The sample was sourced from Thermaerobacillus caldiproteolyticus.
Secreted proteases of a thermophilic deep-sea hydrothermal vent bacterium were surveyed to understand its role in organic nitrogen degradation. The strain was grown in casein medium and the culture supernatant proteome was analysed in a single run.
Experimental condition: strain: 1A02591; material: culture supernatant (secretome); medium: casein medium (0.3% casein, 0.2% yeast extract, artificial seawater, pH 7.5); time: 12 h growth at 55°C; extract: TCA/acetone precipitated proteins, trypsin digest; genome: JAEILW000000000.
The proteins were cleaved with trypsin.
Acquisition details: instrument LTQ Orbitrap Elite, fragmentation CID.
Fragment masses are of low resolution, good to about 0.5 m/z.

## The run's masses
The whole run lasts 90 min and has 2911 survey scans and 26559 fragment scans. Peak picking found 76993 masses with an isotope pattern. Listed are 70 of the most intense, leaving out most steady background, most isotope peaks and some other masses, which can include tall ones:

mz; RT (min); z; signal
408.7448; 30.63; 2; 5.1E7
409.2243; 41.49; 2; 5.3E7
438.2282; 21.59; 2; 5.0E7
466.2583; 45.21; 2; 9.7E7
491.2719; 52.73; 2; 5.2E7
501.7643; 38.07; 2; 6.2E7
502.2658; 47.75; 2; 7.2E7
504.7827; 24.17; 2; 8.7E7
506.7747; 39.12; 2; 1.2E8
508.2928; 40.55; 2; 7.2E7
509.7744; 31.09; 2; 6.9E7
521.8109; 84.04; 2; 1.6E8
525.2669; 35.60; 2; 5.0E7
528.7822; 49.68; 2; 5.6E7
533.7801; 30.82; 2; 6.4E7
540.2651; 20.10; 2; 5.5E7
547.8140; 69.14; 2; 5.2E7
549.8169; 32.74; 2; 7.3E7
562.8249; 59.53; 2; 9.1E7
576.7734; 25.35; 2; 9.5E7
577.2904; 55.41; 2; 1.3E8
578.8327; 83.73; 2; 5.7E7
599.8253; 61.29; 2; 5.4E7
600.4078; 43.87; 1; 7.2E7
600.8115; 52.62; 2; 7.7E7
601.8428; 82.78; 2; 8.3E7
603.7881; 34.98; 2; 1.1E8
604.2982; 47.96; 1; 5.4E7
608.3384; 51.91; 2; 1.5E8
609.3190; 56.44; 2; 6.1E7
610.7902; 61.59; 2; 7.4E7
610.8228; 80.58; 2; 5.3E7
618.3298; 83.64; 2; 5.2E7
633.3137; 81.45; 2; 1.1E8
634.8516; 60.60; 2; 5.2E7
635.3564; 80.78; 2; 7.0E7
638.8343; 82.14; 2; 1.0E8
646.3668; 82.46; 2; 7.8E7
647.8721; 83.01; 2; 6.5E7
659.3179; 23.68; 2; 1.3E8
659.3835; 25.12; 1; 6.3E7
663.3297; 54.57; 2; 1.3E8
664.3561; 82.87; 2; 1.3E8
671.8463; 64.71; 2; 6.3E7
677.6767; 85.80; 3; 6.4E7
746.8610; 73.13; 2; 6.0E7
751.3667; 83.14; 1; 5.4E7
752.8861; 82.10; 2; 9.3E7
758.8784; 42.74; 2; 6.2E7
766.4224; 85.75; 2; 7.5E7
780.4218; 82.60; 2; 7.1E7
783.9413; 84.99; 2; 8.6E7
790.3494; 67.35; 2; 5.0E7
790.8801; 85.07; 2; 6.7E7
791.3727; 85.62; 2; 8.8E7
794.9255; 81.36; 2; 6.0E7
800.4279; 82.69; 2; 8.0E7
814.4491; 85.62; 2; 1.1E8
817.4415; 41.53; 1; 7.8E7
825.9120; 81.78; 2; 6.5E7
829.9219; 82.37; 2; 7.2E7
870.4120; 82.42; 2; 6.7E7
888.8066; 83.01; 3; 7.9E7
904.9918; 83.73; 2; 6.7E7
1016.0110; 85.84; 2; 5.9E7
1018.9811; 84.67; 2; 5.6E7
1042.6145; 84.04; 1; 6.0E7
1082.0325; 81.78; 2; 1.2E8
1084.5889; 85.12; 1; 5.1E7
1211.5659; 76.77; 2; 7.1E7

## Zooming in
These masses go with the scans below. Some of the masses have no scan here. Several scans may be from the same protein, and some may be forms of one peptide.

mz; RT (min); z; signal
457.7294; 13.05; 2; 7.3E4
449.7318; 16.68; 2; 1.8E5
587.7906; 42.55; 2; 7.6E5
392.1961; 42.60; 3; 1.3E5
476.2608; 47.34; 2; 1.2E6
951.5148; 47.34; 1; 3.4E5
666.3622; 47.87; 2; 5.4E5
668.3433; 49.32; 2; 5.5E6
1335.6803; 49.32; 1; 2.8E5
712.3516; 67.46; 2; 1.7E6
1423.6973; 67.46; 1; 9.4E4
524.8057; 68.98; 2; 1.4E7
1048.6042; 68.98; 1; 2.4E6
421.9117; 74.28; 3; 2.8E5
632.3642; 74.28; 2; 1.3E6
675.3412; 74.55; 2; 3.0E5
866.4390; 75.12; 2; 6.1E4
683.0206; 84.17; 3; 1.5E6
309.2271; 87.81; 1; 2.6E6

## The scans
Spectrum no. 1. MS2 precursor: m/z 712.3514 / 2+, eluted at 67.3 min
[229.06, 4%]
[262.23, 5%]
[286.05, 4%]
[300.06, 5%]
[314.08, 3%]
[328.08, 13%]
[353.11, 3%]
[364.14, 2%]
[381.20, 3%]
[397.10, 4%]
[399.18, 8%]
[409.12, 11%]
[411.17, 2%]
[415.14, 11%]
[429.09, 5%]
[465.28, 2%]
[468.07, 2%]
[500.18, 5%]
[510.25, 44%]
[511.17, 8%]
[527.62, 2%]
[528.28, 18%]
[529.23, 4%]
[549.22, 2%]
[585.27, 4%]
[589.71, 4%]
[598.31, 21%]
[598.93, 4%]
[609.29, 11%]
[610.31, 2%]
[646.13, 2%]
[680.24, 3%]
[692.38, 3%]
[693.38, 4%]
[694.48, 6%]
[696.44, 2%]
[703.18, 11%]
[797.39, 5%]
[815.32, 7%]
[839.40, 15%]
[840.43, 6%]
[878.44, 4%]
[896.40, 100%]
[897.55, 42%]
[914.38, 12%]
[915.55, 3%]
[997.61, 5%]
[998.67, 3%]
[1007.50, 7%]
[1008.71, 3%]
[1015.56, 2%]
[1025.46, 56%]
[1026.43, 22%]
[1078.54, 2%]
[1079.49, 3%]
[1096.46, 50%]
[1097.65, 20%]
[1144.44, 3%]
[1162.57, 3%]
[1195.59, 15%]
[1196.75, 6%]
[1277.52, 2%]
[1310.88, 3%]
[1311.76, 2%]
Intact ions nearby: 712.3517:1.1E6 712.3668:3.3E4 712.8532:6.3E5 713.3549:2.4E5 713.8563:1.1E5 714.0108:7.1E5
Plausible peptides:
- IDVAEGETVTFDK	high, 99%
Source protein: Large ribosomal subunit protein bL21 (rplU, A0A7V9Z419, Thermaerobacillus caldiproteolyticus)
Interpreted peaks: y8 (896.40); y9 (1025.46); y10 (1096.46); y4 (510.25); y8 13C (897.55); y9 13C (1026.43); y11++ (598.31); y10 13C (1097.65); b5 (528.28); y11 (1195.59); y7 (839.40); b3 (328.08); b9 (914.38); precursor-H2O++ (703.18); y3 (409.12); y5 (609.29); y4 13C (511.17); b4 (399.18); y9-H2O (1007.50); b8 (815.32); y11 13C (1196.75); y7 13C (840.43); a3 (300.06); b8-H2O (797.39); y2 (262.23); a5 (500.18); y8-H2O (878.44); b6 (585.27); b2 (229.06); y6-NH3 (693.38); b5 13C (529.23); b9 13C (915.55); b11-H2O (1144.44); b11 (1162.57); b4-H2O (381.20); y6-H2O (692.38); y10-NH3 (1079.49); b10 (1015.56); y10-H2O (1078.54); b7-H2O (696.44); y5 13C (610.31); b12 (1277.52)

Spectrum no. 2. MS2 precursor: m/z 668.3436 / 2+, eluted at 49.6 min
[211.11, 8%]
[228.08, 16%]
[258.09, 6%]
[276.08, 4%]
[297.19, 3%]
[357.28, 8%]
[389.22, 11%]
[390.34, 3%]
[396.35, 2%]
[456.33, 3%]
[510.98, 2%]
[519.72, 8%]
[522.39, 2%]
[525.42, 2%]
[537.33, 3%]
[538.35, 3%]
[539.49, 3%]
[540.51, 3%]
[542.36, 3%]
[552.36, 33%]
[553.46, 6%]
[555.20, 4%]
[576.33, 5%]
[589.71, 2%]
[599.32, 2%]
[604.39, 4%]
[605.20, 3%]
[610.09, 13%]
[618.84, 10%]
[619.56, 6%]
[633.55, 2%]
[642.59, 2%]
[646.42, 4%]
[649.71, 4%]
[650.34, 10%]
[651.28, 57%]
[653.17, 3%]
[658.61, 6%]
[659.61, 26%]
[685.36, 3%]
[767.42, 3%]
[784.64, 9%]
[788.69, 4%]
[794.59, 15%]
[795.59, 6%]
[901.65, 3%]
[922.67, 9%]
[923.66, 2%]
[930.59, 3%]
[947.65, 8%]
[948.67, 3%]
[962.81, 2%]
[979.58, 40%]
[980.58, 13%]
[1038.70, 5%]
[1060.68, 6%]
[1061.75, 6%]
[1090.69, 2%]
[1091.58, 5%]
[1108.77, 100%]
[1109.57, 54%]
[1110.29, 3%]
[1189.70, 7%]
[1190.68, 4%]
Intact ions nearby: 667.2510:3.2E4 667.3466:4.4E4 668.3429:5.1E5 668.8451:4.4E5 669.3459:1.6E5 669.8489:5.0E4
Plausible peptides:
- VQEGQEIYIEK	high, 99%
Source protein: Large ribosomal subunit protein bL21 (rplU, A0A7V9Z419, Thermaerobacillus caldiproteolyticus)
Interpreted peaks: y9 (1108.77); y9 13C (1109.57); y8 (979.58); y4 (552.36); precursor-H2O++ (659.61); b2 (228.08); y6 (794.59); y10-H2O++ (610.09); y8 13C (980.58); y3 (389.22); y10++ (618.84); y7 (922.67); b7 (784.64); b2-NH3 (211.11); b3 (357.28); b8 (947.65); b10 (1189.70); b9 (1060.68); y4 13C (553.46); y6 13C (795.59); y9-NH3 (1091.58); y2 (276.08); b10 13C (1190.68); y3 13C (390.34); b7-NH3 (767.42); b8-NH3 (930.59); b5 (542.36); b8 13C (948.67); y9-H2O (1090.69); b5-NH3 (525.42); b4-H2O (396.35); y7 13C (923.66)

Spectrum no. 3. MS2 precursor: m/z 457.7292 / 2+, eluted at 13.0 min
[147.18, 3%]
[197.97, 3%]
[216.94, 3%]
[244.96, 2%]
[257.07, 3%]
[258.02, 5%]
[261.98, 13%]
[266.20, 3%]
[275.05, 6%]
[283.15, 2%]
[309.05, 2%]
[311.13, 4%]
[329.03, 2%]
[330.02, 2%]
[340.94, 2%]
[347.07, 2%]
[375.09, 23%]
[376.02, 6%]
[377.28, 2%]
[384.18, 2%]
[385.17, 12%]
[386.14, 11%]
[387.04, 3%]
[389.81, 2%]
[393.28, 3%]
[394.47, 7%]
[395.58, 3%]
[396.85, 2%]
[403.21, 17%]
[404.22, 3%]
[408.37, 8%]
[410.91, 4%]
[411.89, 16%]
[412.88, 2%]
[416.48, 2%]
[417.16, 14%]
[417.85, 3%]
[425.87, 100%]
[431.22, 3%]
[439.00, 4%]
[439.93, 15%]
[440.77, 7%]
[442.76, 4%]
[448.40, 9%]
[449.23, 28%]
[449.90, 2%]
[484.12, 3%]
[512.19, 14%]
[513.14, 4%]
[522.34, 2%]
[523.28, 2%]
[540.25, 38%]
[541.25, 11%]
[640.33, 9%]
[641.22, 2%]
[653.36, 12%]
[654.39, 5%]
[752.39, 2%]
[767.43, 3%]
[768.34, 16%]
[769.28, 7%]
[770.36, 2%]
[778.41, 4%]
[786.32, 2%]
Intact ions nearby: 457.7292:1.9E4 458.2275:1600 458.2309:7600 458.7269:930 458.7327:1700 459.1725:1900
Plausible peptides:
- M(ox)NIHQQK	high, 99%
Source protein: Glycerol uptake operon antiterminator regulatory protein (HNR31_001862, A0A7V9Z6U3, Thermaerobacillus caldiproteolyticus)
Interpreted peaks: y4 (540.25); b3 (375.09); y3 (403.21); b6 (768.34); b4 (512.19); b2 (261.98); y3-H2O (385.17); y5 (653.36); y4 13C (541.25); b5 (640.33); b6 13C (769.28); b3 13C (376.02); y2 (275.05); y5 13C (654.39); b4 13C (513.14); y6 (767.43); y3 13C (404.22); y1 (147.18); b5 13C (641.22); y4-NH3 (523.28)

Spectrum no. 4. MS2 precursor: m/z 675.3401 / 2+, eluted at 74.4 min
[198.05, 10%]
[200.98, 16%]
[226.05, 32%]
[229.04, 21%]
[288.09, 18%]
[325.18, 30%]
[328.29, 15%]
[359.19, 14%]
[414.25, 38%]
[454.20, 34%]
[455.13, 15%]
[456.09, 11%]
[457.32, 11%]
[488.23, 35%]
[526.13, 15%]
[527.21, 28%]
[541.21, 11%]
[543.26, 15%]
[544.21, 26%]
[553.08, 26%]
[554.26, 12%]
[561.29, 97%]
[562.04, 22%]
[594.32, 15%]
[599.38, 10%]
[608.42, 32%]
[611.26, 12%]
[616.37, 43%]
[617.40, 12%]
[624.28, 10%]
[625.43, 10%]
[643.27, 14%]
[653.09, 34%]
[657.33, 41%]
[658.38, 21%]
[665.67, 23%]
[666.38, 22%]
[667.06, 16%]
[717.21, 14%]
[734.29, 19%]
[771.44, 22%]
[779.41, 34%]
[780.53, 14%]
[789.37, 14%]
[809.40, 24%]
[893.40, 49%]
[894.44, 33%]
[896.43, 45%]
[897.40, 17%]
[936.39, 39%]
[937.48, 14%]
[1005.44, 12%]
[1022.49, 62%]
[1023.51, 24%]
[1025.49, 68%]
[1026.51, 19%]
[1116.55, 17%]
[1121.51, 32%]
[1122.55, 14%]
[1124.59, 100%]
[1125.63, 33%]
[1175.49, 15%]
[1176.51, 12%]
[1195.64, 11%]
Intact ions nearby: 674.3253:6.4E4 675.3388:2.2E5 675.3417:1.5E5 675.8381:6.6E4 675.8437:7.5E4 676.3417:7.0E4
Plausible peptides:
- DIVENYQEALR	high, 99%
Source protein: 6-phosphogluconate dehydrogenase, decarboxylating (HNR31_000106, A0A7W0BYS0, Thermaerobacillus caldiproteolyticus)
Interpreted peaks: y9++ (561.29); y8 (1022.49); y7 (893.40); y5 (616.37); y4 (488.23); y6 (779.41); y7 13C (894.44); y9 (1121.51); y8 13C (1023.51); precursor-H2O++ (666.38); b2 (229.04); b6 (734.29); y2 (288.09); b3 (328.29); a5 (543.26); b10 (1175.49); y6 13C (780.53); b6-NH3 (717.21); y3 (359.19); y9 13C (1122.55); y5 13C (617.40); b10 13C (1176.51); y8-NH3 (1005.44)

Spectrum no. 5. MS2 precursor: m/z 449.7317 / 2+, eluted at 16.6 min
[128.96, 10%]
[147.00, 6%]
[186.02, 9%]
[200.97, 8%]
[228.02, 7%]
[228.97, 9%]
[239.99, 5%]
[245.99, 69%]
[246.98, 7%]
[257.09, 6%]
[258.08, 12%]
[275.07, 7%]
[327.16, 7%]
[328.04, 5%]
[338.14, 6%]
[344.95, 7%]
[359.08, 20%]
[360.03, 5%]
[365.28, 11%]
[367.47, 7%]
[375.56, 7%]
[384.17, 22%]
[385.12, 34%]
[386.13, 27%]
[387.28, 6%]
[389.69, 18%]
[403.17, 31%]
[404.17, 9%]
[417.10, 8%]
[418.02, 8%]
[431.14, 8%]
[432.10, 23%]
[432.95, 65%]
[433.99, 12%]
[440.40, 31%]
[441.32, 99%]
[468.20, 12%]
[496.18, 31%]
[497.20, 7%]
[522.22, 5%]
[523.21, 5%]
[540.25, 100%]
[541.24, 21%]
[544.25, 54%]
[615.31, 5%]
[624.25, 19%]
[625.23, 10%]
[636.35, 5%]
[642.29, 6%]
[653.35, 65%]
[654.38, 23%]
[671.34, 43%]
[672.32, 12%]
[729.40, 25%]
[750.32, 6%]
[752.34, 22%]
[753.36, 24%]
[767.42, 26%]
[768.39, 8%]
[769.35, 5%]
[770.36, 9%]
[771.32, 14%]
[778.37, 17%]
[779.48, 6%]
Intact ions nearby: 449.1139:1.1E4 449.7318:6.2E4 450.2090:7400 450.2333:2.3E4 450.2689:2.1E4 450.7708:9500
Against scan 3, this peptide measures about 16.00 Da lighter. Shared peaks include scan 3's y1, y2, y3, y4, y5 and y6. Moved by the same mass: scan 3's b2 to 245.99, b3 to 359.08, b4 to 496.18, b5 to 624.25, b6 to 752.34.
Plausible peptides:
- MNIHQQK	high, 99%
Source protein: Glycerol uptake operon antiterminator regulatory protein (HNR31_001862, A0A7V9Z6U3, Thermaerobacillus caldiproteolyticus)
Interpreted peaks: y4 (540.25); b2 (245.99); y5 (653.35); y3-H2O (385.12); y3 (403.17); b4 (496.18); precursor-H2O++ (440.40); y6 (767.42); y5 13C (654.38); b6 (752.34); y6++ (384.17); y4 13C (541.24); b3 (359.08); b5 (624.25); a4 (468.20); y2-NH3 (258.08); b5 13C (625.23); b2-NH3 (228.97); y3 13C (404.17); y6 13C (768.39); b2-H2O (228.02); y2 (275.07); y5++ (327.16); b4 13C (497.20); y2-H2O (257.09); y1 (147.00); y6-NH3 (750.32); y4-NH3 (523.21); y4-H2O (522.22); b3 13C (360.03); y5-NH3 (636.35)

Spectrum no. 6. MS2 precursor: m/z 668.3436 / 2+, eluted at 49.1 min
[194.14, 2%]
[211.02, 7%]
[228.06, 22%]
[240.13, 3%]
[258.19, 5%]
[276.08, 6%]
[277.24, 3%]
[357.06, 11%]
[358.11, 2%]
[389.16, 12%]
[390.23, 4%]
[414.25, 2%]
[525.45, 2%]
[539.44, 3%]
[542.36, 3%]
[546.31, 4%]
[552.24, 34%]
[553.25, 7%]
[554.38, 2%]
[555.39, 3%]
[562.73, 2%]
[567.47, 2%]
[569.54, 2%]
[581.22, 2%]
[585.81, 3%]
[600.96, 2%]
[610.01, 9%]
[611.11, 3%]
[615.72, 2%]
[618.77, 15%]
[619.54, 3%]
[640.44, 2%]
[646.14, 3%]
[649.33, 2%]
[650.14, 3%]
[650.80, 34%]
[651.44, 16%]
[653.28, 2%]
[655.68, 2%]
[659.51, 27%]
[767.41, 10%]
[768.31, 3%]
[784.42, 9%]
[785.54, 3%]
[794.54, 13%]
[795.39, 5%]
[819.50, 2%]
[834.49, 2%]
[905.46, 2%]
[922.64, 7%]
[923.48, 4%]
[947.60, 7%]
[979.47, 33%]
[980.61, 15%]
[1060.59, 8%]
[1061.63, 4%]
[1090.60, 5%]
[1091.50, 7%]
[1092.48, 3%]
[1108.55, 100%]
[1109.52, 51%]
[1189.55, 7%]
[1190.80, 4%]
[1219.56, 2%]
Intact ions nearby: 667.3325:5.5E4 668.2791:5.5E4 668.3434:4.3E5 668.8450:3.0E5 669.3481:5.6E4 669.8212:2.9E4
Same precursor as scan 2. Shared peaks include that scan's y2, y3, y4, y6, y7, y8, y9 and y10++.
Plausible peptides:
- VQEGQEIYIEK	high, 99%
Source protein: Large ribosomal subunit protein bL21 (rplU, A0A7V9Z419, Thermaerobacillus caldiproteolyticus)
Interpreted peaks: y9 (1108.55); y9 13C (1109.52); y4 (552.24); y8 (979.47); precursor-H2O++ (659.51); b2 (228.06); y10++ (618.77); y8 13C (980.61); y6 (794.54); y3 (389.16); b3 (357.06); b7-NH3 (767.41); b7 (784.42); y10-H2O++ (610.01); b9 (1060.59); y4 13C (553.25); b8 (947.60); b2-NH3 (211.02); y9-NH3 (1091.50); b10 (1189.55); y7 (922.64); y2 (276.08); y9-H2O (1090.60); y2-H2O (258.19); y6 13C (795.39); y3 13C (390.23); y7 13C (923.48); b9 13C (1061.63); b7-NH3 13C (768.31); y9-NH3 13C (1092.48); b5 (542.36); b7 13C (785.54); b6-H2O (653.28); y7-NH3 (905.46); b3 13C (358.11); b4 (414.25)

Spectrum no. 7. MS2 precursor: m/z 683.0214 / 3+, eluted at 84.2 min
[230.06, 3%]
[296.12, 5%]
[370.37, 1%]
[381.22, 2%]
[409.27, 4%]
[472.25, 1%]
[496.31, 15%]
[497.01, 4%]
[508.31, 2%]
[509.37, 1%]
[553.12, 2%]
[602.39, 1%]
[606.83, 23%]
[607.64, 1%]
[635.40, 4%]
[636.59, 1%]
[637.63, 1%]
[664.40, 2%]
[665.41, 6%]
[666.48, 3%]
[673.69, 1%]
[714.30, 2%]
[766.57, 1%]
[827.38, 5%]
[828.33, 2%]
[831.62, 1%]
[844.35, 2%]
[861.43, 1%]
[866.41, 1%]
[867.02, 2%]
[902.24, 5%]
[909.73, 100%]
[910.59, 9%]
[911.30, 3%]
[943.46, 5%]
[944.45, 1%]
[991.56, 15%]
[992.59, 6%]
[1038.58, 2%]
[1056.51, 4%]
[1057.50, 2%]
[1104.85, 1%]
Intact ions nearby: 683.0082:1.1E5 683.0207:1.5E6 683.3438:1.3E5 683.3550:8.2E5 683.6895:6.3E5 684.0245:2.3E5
Plausible peptides:
- TQPDC(cam)IEVIPGAMPHIIR	high, 99%
Source protein: Glycerol uptake operon antiterminator regulatory protein (HNR31_001862, A0A7V9Z6U3, Thermaerobacillus caldiproteolyticus)
Interpreted peaks: y16++ (909.73); y16+++ (606.83); y9++ (496.31); y9 (991.56); y9 13C (992.59); b8 (943.46); b7-NH3 (827.38); y5 (635.40); b9 (1056.51); b2 (230.06); y10++ (553.12); b7-NH3 13C (828.33); b9 13C (1057.50); y5 13C (636.59); b8 13C (944.45)

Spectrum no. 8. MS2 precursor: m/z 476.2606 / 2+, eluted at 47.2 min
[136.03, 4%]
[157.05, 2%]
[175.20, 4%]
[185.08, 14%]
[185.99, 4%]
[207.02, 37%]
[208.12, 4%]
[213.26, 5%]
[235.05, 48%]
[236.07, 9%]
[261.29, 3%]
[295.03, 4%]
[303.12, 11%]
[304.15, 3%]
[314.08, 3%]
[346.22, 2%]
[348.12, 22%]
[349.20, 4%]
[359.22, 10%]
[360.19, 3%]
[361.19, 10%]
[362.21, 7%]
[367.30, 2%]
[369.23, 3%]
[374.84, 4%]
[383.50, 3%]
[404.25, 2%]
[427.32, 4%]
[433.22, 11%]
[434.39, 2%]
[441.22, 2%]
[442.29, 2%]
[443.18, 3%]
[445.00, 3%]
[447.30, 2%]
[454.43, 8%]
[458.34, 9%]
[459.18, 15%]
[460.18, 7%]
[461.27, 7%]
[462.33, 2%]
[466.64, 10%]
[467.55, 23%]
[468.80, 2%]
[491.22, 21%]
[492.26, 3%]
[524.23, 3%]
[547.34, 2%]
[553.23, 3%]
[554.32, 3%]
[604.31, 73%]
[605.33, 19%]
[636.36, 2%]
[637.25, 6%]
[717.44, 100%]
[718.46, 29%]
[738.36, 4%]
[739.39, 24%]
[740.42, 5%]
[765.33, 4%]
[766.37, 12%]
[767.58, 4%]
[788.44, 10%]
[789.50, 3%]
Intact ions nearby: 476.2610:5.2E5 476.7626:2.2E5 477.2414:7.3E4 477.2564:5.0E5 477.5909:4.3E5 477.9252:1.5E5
Plausible peptides:
- YAIIETGGK	high, 99%
Source protein: Large ribosomal subunit protein bL21 (rplU, A0A7V9Z419, Thermaerobacillus caldiproteolyticus)
Interpreted peaks: y7 (717.44); y6 (604.31); b2 (235.05); a2 (207.02); y7 13C (718.46); precursor-H2O++ (467.55); b3 (348.12); y5 (491.22); y6 13C (605.33); y6++ (303.12); a4 (433.22); y7++ (359.22); y8 (788.44); b4 (461.27); b4-H2O (443.18); y5 13C (492.26); y8 13C (789.50); y3 (261.29); b4 13C (462.33)

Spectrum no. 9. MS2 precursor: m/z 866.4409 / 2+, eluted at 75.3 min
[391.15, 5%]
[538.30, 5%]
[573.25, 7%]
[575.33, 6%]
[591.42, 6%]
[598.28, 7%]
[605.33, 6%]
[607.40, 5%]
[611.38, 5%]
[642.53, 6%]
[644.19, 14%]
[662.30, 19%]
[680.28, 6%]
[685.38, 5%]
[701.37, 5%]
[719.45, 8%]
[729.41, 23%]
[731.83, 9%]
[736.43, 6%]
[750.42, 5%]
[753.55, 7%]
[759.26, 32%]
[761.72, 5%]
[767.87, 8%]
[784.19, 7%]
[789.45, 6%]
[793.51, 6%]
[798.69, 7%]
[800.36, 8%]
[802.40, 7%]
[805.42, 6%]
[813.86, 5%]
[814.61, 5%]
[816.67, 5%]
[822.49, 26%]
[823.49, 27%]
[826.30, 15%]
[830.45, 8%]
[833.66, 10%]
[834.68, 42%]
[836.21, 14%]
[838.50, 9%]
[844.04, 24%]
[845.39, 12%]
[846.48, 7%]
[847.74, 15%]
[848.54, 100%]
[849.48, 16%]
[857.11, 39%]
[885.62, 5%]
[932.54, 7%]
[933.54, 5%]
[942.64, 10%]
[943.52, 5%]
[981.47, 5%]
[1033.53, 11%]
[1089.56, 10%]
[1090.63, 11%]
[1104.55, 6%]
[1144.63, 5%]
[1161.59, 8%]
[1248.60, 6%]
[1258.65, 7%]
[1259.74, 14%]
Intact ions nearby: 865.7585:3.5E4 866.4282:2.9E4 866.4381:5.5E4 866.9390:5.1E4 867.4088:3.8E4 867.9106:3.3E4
Plausible peptides:
- VDKEGIFHTEWLEK with an M+1 precursor	medium, 80%
- IGVLTSGGDSPGM(ox)NAAIR	very low, 10%
More than one peptide fits the precursor and some of the fragments.
Source protein: 6-phosphogluconate dehydrogenase, decarboxylating (HNR31_000106, A0A7W0BYS0, Thermaerobacillus caldiproteolyticus), if the peptide is right
Interpreted peaks (first sequence): precursor-H2O++ (857.11); y12++ (759.26); y10 (1259.74); y7 (942.64); y8 (1089.56); b7 (789.45); y4 (575.33); y6 (805.42); b6 (642.53); y13++ (816.67); y7 13C (943.52)

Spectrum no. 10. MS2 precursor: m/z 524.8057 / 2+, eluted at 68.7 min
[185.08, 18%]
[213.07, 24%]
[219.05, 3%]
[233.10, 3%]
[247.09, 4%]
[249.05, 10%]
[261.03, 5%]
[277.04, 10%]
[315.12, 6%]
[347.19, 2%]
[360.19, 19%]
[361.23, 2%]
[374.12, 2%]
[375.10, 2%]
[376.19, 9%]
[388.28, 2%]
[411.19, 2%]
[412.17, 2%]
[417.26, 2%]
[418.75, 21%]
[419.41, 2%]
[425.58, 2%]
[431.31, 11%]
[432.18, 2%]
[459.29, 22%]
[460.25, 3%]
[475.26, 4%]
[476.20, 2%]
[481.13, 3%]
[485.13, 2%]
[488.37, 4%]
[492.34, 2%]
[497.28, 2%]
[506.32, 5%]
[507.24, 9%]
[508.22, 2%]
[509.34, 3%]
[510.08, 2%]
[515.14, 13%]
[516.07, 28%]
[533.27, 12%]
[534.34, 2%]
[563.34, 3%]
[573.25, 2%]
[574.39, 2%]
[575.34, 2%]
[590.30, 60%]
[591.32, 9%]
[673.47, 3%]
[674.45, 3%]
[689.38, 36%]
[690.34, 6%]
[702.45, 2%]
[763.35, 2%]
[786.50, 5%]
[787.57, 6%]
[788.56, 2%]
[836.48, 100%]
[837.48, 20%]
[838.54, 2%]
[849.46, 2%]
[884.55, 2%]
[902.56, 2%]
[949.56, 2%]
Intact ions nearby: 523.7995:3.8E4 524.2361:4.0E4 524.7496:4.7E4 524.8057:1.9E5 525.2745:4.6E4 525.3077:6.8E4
Plausible peptides:
- VLFVGGETVK	high, 99%
Source protein: Large ribosomal subunit protein bL21 (rplU, A0A7V9Z419, Thermaerobacillus caldiproteolyticus)
Interpreted peaks: y8 (836.48); y6 (590.30); y7 (689.38); precursor-H2O++ (516.07); b2 (213.07); b4 (459.29); y8++ (418.75); y8 13C (837.48); b3 (360.19); a2 (185.08); y5 (533.27); a4 (431.31); y6 13C (591.32); y7 13C (690.34); y9++ (475.26); a5 (488.37); b4 13C (460.25); y9 (949.56); b3 13C (361.23); b9 (902.56); y3 (347.19); y5 13C (534.34)

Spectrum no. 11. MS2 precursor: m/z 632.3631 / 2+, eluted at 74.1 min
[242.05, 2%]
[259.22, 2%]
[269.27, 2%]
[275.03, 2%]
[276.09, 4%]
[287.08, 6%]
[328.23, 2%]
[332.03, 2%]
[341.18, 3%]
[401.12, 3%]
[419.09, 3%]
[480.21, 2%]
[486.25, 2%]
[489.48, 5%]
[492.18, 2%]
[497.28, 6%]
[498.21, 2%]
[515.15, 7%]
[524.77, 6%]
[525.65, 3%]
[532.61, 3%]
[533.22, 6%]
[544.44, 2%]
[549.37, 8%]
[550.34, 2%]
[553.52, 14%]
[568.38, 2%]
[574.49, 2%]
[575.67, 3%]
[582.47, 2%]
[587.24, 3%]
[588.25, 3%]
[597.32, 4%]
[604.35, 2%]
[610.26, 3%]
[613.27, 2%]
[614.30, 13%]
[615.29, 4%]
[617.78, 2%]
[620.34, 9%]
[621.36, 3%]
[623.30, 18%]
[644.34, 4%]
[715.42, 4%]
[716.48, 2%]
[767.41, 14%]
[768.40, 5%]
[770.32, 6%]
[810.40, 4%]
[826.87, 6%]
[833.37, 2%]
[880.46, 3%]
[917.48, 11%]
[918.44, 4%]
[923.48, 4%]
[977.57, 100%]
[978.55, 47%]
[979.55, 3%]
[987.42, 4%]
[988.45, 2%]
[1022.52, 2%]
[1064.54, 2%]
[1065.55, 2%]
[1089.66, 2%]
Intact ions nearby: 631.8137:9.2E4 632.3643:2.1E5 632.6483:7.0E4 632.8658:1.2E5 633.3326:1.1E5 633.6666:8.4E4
Plausible peptides:
- TGKPIFAGGFIR	high, 99%
Source protein: Glycerol uptake operon antiterminator regulatory protein (HNR31_001862, A0A7V9Z6U3, Thermaerobacillus caldiproteolyticus)
Interpreted peaks: y9 (977.57); y9 13C (978.55); precursor-H2O++ (623.30); y10++ (553.52); y7 (767.41); y6 (620.34); y5 (549.37); b5 (497.28); b3 (287.08); y7 13C (768.40); b7 (715.42); b6 (644.34); y6 13C (621.36); y8 (880.46); b5 13C (498.21); y5 13C (550.34); b7 13C (716.48)

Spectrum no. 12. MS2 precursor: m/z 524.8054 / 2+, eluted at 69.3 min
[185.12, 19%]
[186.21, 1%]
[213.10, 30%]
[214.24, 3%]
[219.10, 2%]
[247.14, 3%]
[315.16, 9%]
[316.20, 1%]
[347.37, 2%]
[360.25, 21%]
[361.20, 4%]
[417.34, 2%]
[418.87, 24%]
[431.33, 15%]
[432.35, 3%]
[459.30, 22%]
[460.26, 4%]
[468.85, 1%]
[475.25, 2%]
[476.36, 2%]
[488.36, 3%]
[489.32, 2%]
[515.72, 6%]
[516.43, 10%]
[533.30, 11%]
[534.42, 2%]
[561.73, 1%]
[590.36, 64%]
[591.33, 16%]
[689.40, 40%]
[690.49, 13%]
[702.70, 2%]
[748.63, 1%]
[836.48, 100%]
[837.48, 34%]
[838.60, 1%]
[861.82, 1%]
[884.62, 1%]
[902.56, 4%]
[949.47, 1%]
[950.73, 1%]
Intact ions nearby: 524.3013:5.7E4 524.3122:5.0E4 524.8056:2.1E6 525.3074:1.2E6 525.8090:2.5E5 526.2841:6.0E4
Same precursor as scan 10. Recurring here: that scan's b4, b9, y5, y6, y7, y8, y8++ and y9++.
Plausible peptides:
- VLFVGGETVK	high, 99%
Source protein: Large ribosomal subunit protein bL21 (rplU, A0A7V9Z419, Thermaerobacillus caldiproteolyticus)
Interpreted peaks: y8 (836.48); y6 (590.36); y7 (689.40); y8 13C (837.48); b2 (213.10); y8++ (418.87); b4 (459.30); b3 (360.25); a2 (185.12); y6 13C (591.33); a4 (431.33); y7 13C (690.49); y5 (533.30); precursor-H2O++ (515.72); b4 13C (460.26); b9 (902.56); b3 13C (361.20); a5 (488.36); y9++ (475.25); y5 13C (534.42)

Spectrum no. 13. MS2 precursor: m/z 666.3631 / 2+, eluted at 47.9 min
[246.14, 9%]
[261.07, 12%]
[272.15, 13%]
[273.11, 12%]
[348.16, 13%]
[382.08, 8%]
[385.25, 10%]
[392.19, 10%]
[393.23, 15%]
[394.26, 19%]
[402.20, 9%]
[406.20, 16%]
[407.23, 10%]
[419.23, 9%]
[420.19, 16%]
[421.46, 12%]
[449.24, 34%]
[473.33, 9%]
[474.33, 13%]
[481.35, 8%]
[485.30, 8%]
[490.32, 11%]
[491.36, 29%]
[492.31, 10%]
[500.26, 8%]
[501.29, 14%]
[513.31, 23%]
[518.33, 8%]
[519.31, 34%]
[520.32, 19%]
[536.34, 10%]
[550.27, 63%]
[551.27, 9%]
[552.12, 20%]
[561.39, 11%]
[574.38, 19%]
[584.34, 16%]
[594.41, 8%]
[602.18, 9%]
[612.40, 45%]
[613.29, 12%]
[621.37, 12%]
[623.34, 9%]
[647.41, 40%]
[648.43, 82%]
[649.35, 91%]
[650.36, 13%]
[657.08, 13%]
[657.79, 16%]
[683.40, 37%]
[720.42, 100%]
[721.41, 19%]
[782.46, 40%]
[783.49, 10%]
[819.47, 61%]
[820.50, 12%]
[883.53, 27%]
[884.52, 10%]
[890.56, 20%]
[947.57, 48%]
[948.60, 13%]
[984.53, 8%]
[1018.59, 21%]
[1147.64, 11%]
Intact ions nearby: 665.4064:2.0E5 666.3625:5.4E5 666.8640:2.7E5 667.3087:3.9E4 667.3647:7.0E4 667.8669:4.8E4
Plausible peptides:
- ALEAGAVAVTTSNK	high, 99%
Source protein: Glycerol uptake operon antiterminator regulatory protein (HNR31_001862, A0A7V9Z6U3, Thermaerobacillus caldiproteolyticus)
Interpreted peaks: y7 (720.42); y6 (649.35); y5 (550.27); y8 (819.47); y10 (947.57); b7 (612.40); b9 (782.46); b8 (683.40); y4 (449.24); b10 (883.53); b6 (513.31); y11 (1018.59); y9 (890.56); y12++ (574.38); y7 13C (721.41); a7 (584.34); y6 13C (650.36); y3 (348.16); y10++ (474.33); y10 13C (948.60); y2 (261.07); y8 13C (820.50); b7 13C (613.29); y12 (1147.64); b4 (385.25); b10 13C (884.52); b9 13C (783.49); y5 13C (551.27); b11 (984.53); a6 (485.30); b7-H2O (594.41)

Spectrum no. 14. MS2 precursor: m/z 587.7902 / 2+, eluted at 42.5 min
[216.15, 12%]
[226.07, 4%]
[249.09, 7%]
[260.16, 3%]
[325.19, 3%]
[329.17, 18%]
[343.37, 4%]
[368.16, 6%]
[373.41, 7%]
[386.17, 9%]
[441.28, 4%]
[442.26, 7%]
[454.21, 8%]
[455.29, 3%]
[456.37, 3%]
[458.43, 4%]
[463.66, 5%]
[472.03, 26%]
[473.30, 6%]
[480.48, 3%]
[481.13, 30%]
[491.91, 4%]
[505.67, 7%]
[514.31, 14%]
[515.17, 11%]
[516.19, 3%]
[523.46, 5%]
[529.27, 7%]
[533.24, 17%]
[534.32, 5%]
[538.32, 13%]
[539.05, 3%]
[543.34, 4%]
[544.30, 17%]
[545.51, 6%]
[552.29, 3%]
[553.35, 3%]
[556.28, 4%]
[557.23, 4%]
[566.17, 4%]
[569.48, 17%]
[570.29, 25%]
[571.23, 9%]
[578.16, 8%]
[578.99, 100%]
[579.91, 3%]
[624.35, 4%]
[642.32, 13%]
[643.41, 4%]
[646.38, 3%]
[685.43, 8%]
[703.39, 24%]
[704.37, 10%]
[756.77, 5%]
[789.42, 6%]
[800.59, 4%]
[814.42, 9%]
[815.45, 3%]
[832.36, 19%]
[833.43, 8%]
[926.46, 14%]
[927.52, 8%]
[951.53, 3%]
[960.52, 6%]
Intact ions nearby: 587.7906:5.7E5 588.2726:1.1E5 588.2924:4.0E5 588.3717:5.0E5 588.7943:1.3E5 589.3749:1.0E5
Plausible peptides:
- VDKEGIFHTE	high, 99%
Source protein: 6-phosphogluconate dehydrogenase, decarboxylating (HNR31_000106, A0A7W0BYS0, Thermaerobacillus caldiproteolyticus)
Interpreted peaks: precursor-H2O++ (578.99); y6 (703.39); y7 (832.36); y4 (533.24); b9++ (514.31); b8 (926.46); b6 (642.32); y9++ (538.32); y6 13C (704.37); y3 (386.17); y7-H2O (814.42); y7 13C (833.43); b4-H2O (454.21); b8 13C (927.52); b5 (529.27); y2 (249.09); b7 (789.42); y8 (960.52); y3-H2O (368.16); y4 13C (534.32); b6 13C (643.41); b6-H2O (624.35); b3-H2O (325.19); y5 (646.38); y7-H2O 13C (815.45)

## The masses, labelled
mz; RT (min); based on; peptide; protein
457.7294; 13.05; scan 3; M(ox)NIHQQK; Glycerol uptake operon antiterminator regulatory protein (A0A7V9Z6U3)
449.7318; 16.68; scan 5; MNIHQQK; Glycerol uptake operon antiterminator regulatory protein (A0A7V9Z6U3)
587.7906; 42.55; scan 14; VDKEGIFHTE; 6-phosphogluconate dehydrogenase, decarboxylating (A0A7W0BYS0)
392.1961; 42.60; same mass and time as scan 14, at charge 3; VDKEGIFHTE; 6-phosphogluconate dehydrogenase, decarboxylating (A0A7W0BYS0)
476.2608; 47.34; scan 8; YAIIETGGK; rplU
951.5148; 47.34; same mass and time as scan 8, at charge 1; YAIIETGGK; rplU
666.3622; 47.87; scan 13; ALEAGAVAVTTSNK; Glycerol uptake operon antiterminator regulatory protein (A0A7V9Z6U3)
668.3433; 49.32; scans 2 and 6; VQEGQEIYIEK; rplU
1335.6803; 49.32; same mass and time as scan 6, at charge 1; VQEGQEIYIEK; rplU
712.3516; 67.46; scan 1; IDVAEGETVTFDK; rplU
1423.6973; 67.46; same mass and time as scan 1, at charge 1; IDVAEGETVTFDK; rplU
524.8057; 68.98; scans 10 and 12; VLFVGGETVK; rplU
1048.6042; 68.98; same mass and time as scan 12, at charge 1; VLFVGGETVK; rplU
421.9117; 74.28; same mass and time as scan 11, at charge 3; TGKPIFAGGFIR; Glycerol uptake operon antiterminator regulatory protein (A0A7V9Z6U3)
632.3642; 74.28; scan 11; TGKPIFAGGFIR; Glycerol uptake operon antiterminator regulatory protein (A0A7V9Z6U3)
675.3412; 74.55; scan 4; DIVENYQEALR; 6-phosphogluconate dehydrogenase, decarboxylating (A0A7W0BYS0)
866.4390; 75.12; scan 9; VDKEGIFHTEWLEK with an M+1 precursor (uncertain); 6-phosphogluconate dehydrogenase, decarboxylating (A0A7W0BYS0), if the peptide is right
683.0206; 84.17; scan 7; TQPDC(cam)IEVIPGAMPHIIR; Glycerol uptake operon antiterminator regulatory protein (A0A7V9Z6U3)
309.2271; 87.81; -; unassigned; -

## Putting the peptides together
- Scans 1, 2, 6, 8, 10 and 12: 4 peptides of Large ribosomal subunit protein bL21 (rplU, A0A7V9Z419, Thermaerobacillus caldiproteolyticus). These scans cover residues 2-10 and 14-47 of its 102 residues.
- Scans 3, 5, 7, 11 and 13: 4 peptides of Glycerol uptake operon antiterminator regulatory protein (HNR31_001862, A0A7V9Z6U3, Thermaerobacillus caldiproteolyticus). These scans cover residues 1-7, 122-139, 145-156 and 164-177 of its 186 residues.
- Scans 4 and 14: 2 peptides of 6-phosphogluconate dehydrogenase, decarboxylating (HNR31_000106, A0A7W0BYS0, Thermaerobacillus caldiproteolyticus). These scans cover residues 396-406 and 457-466 of its 470 residues. Scan 9 may belong here too.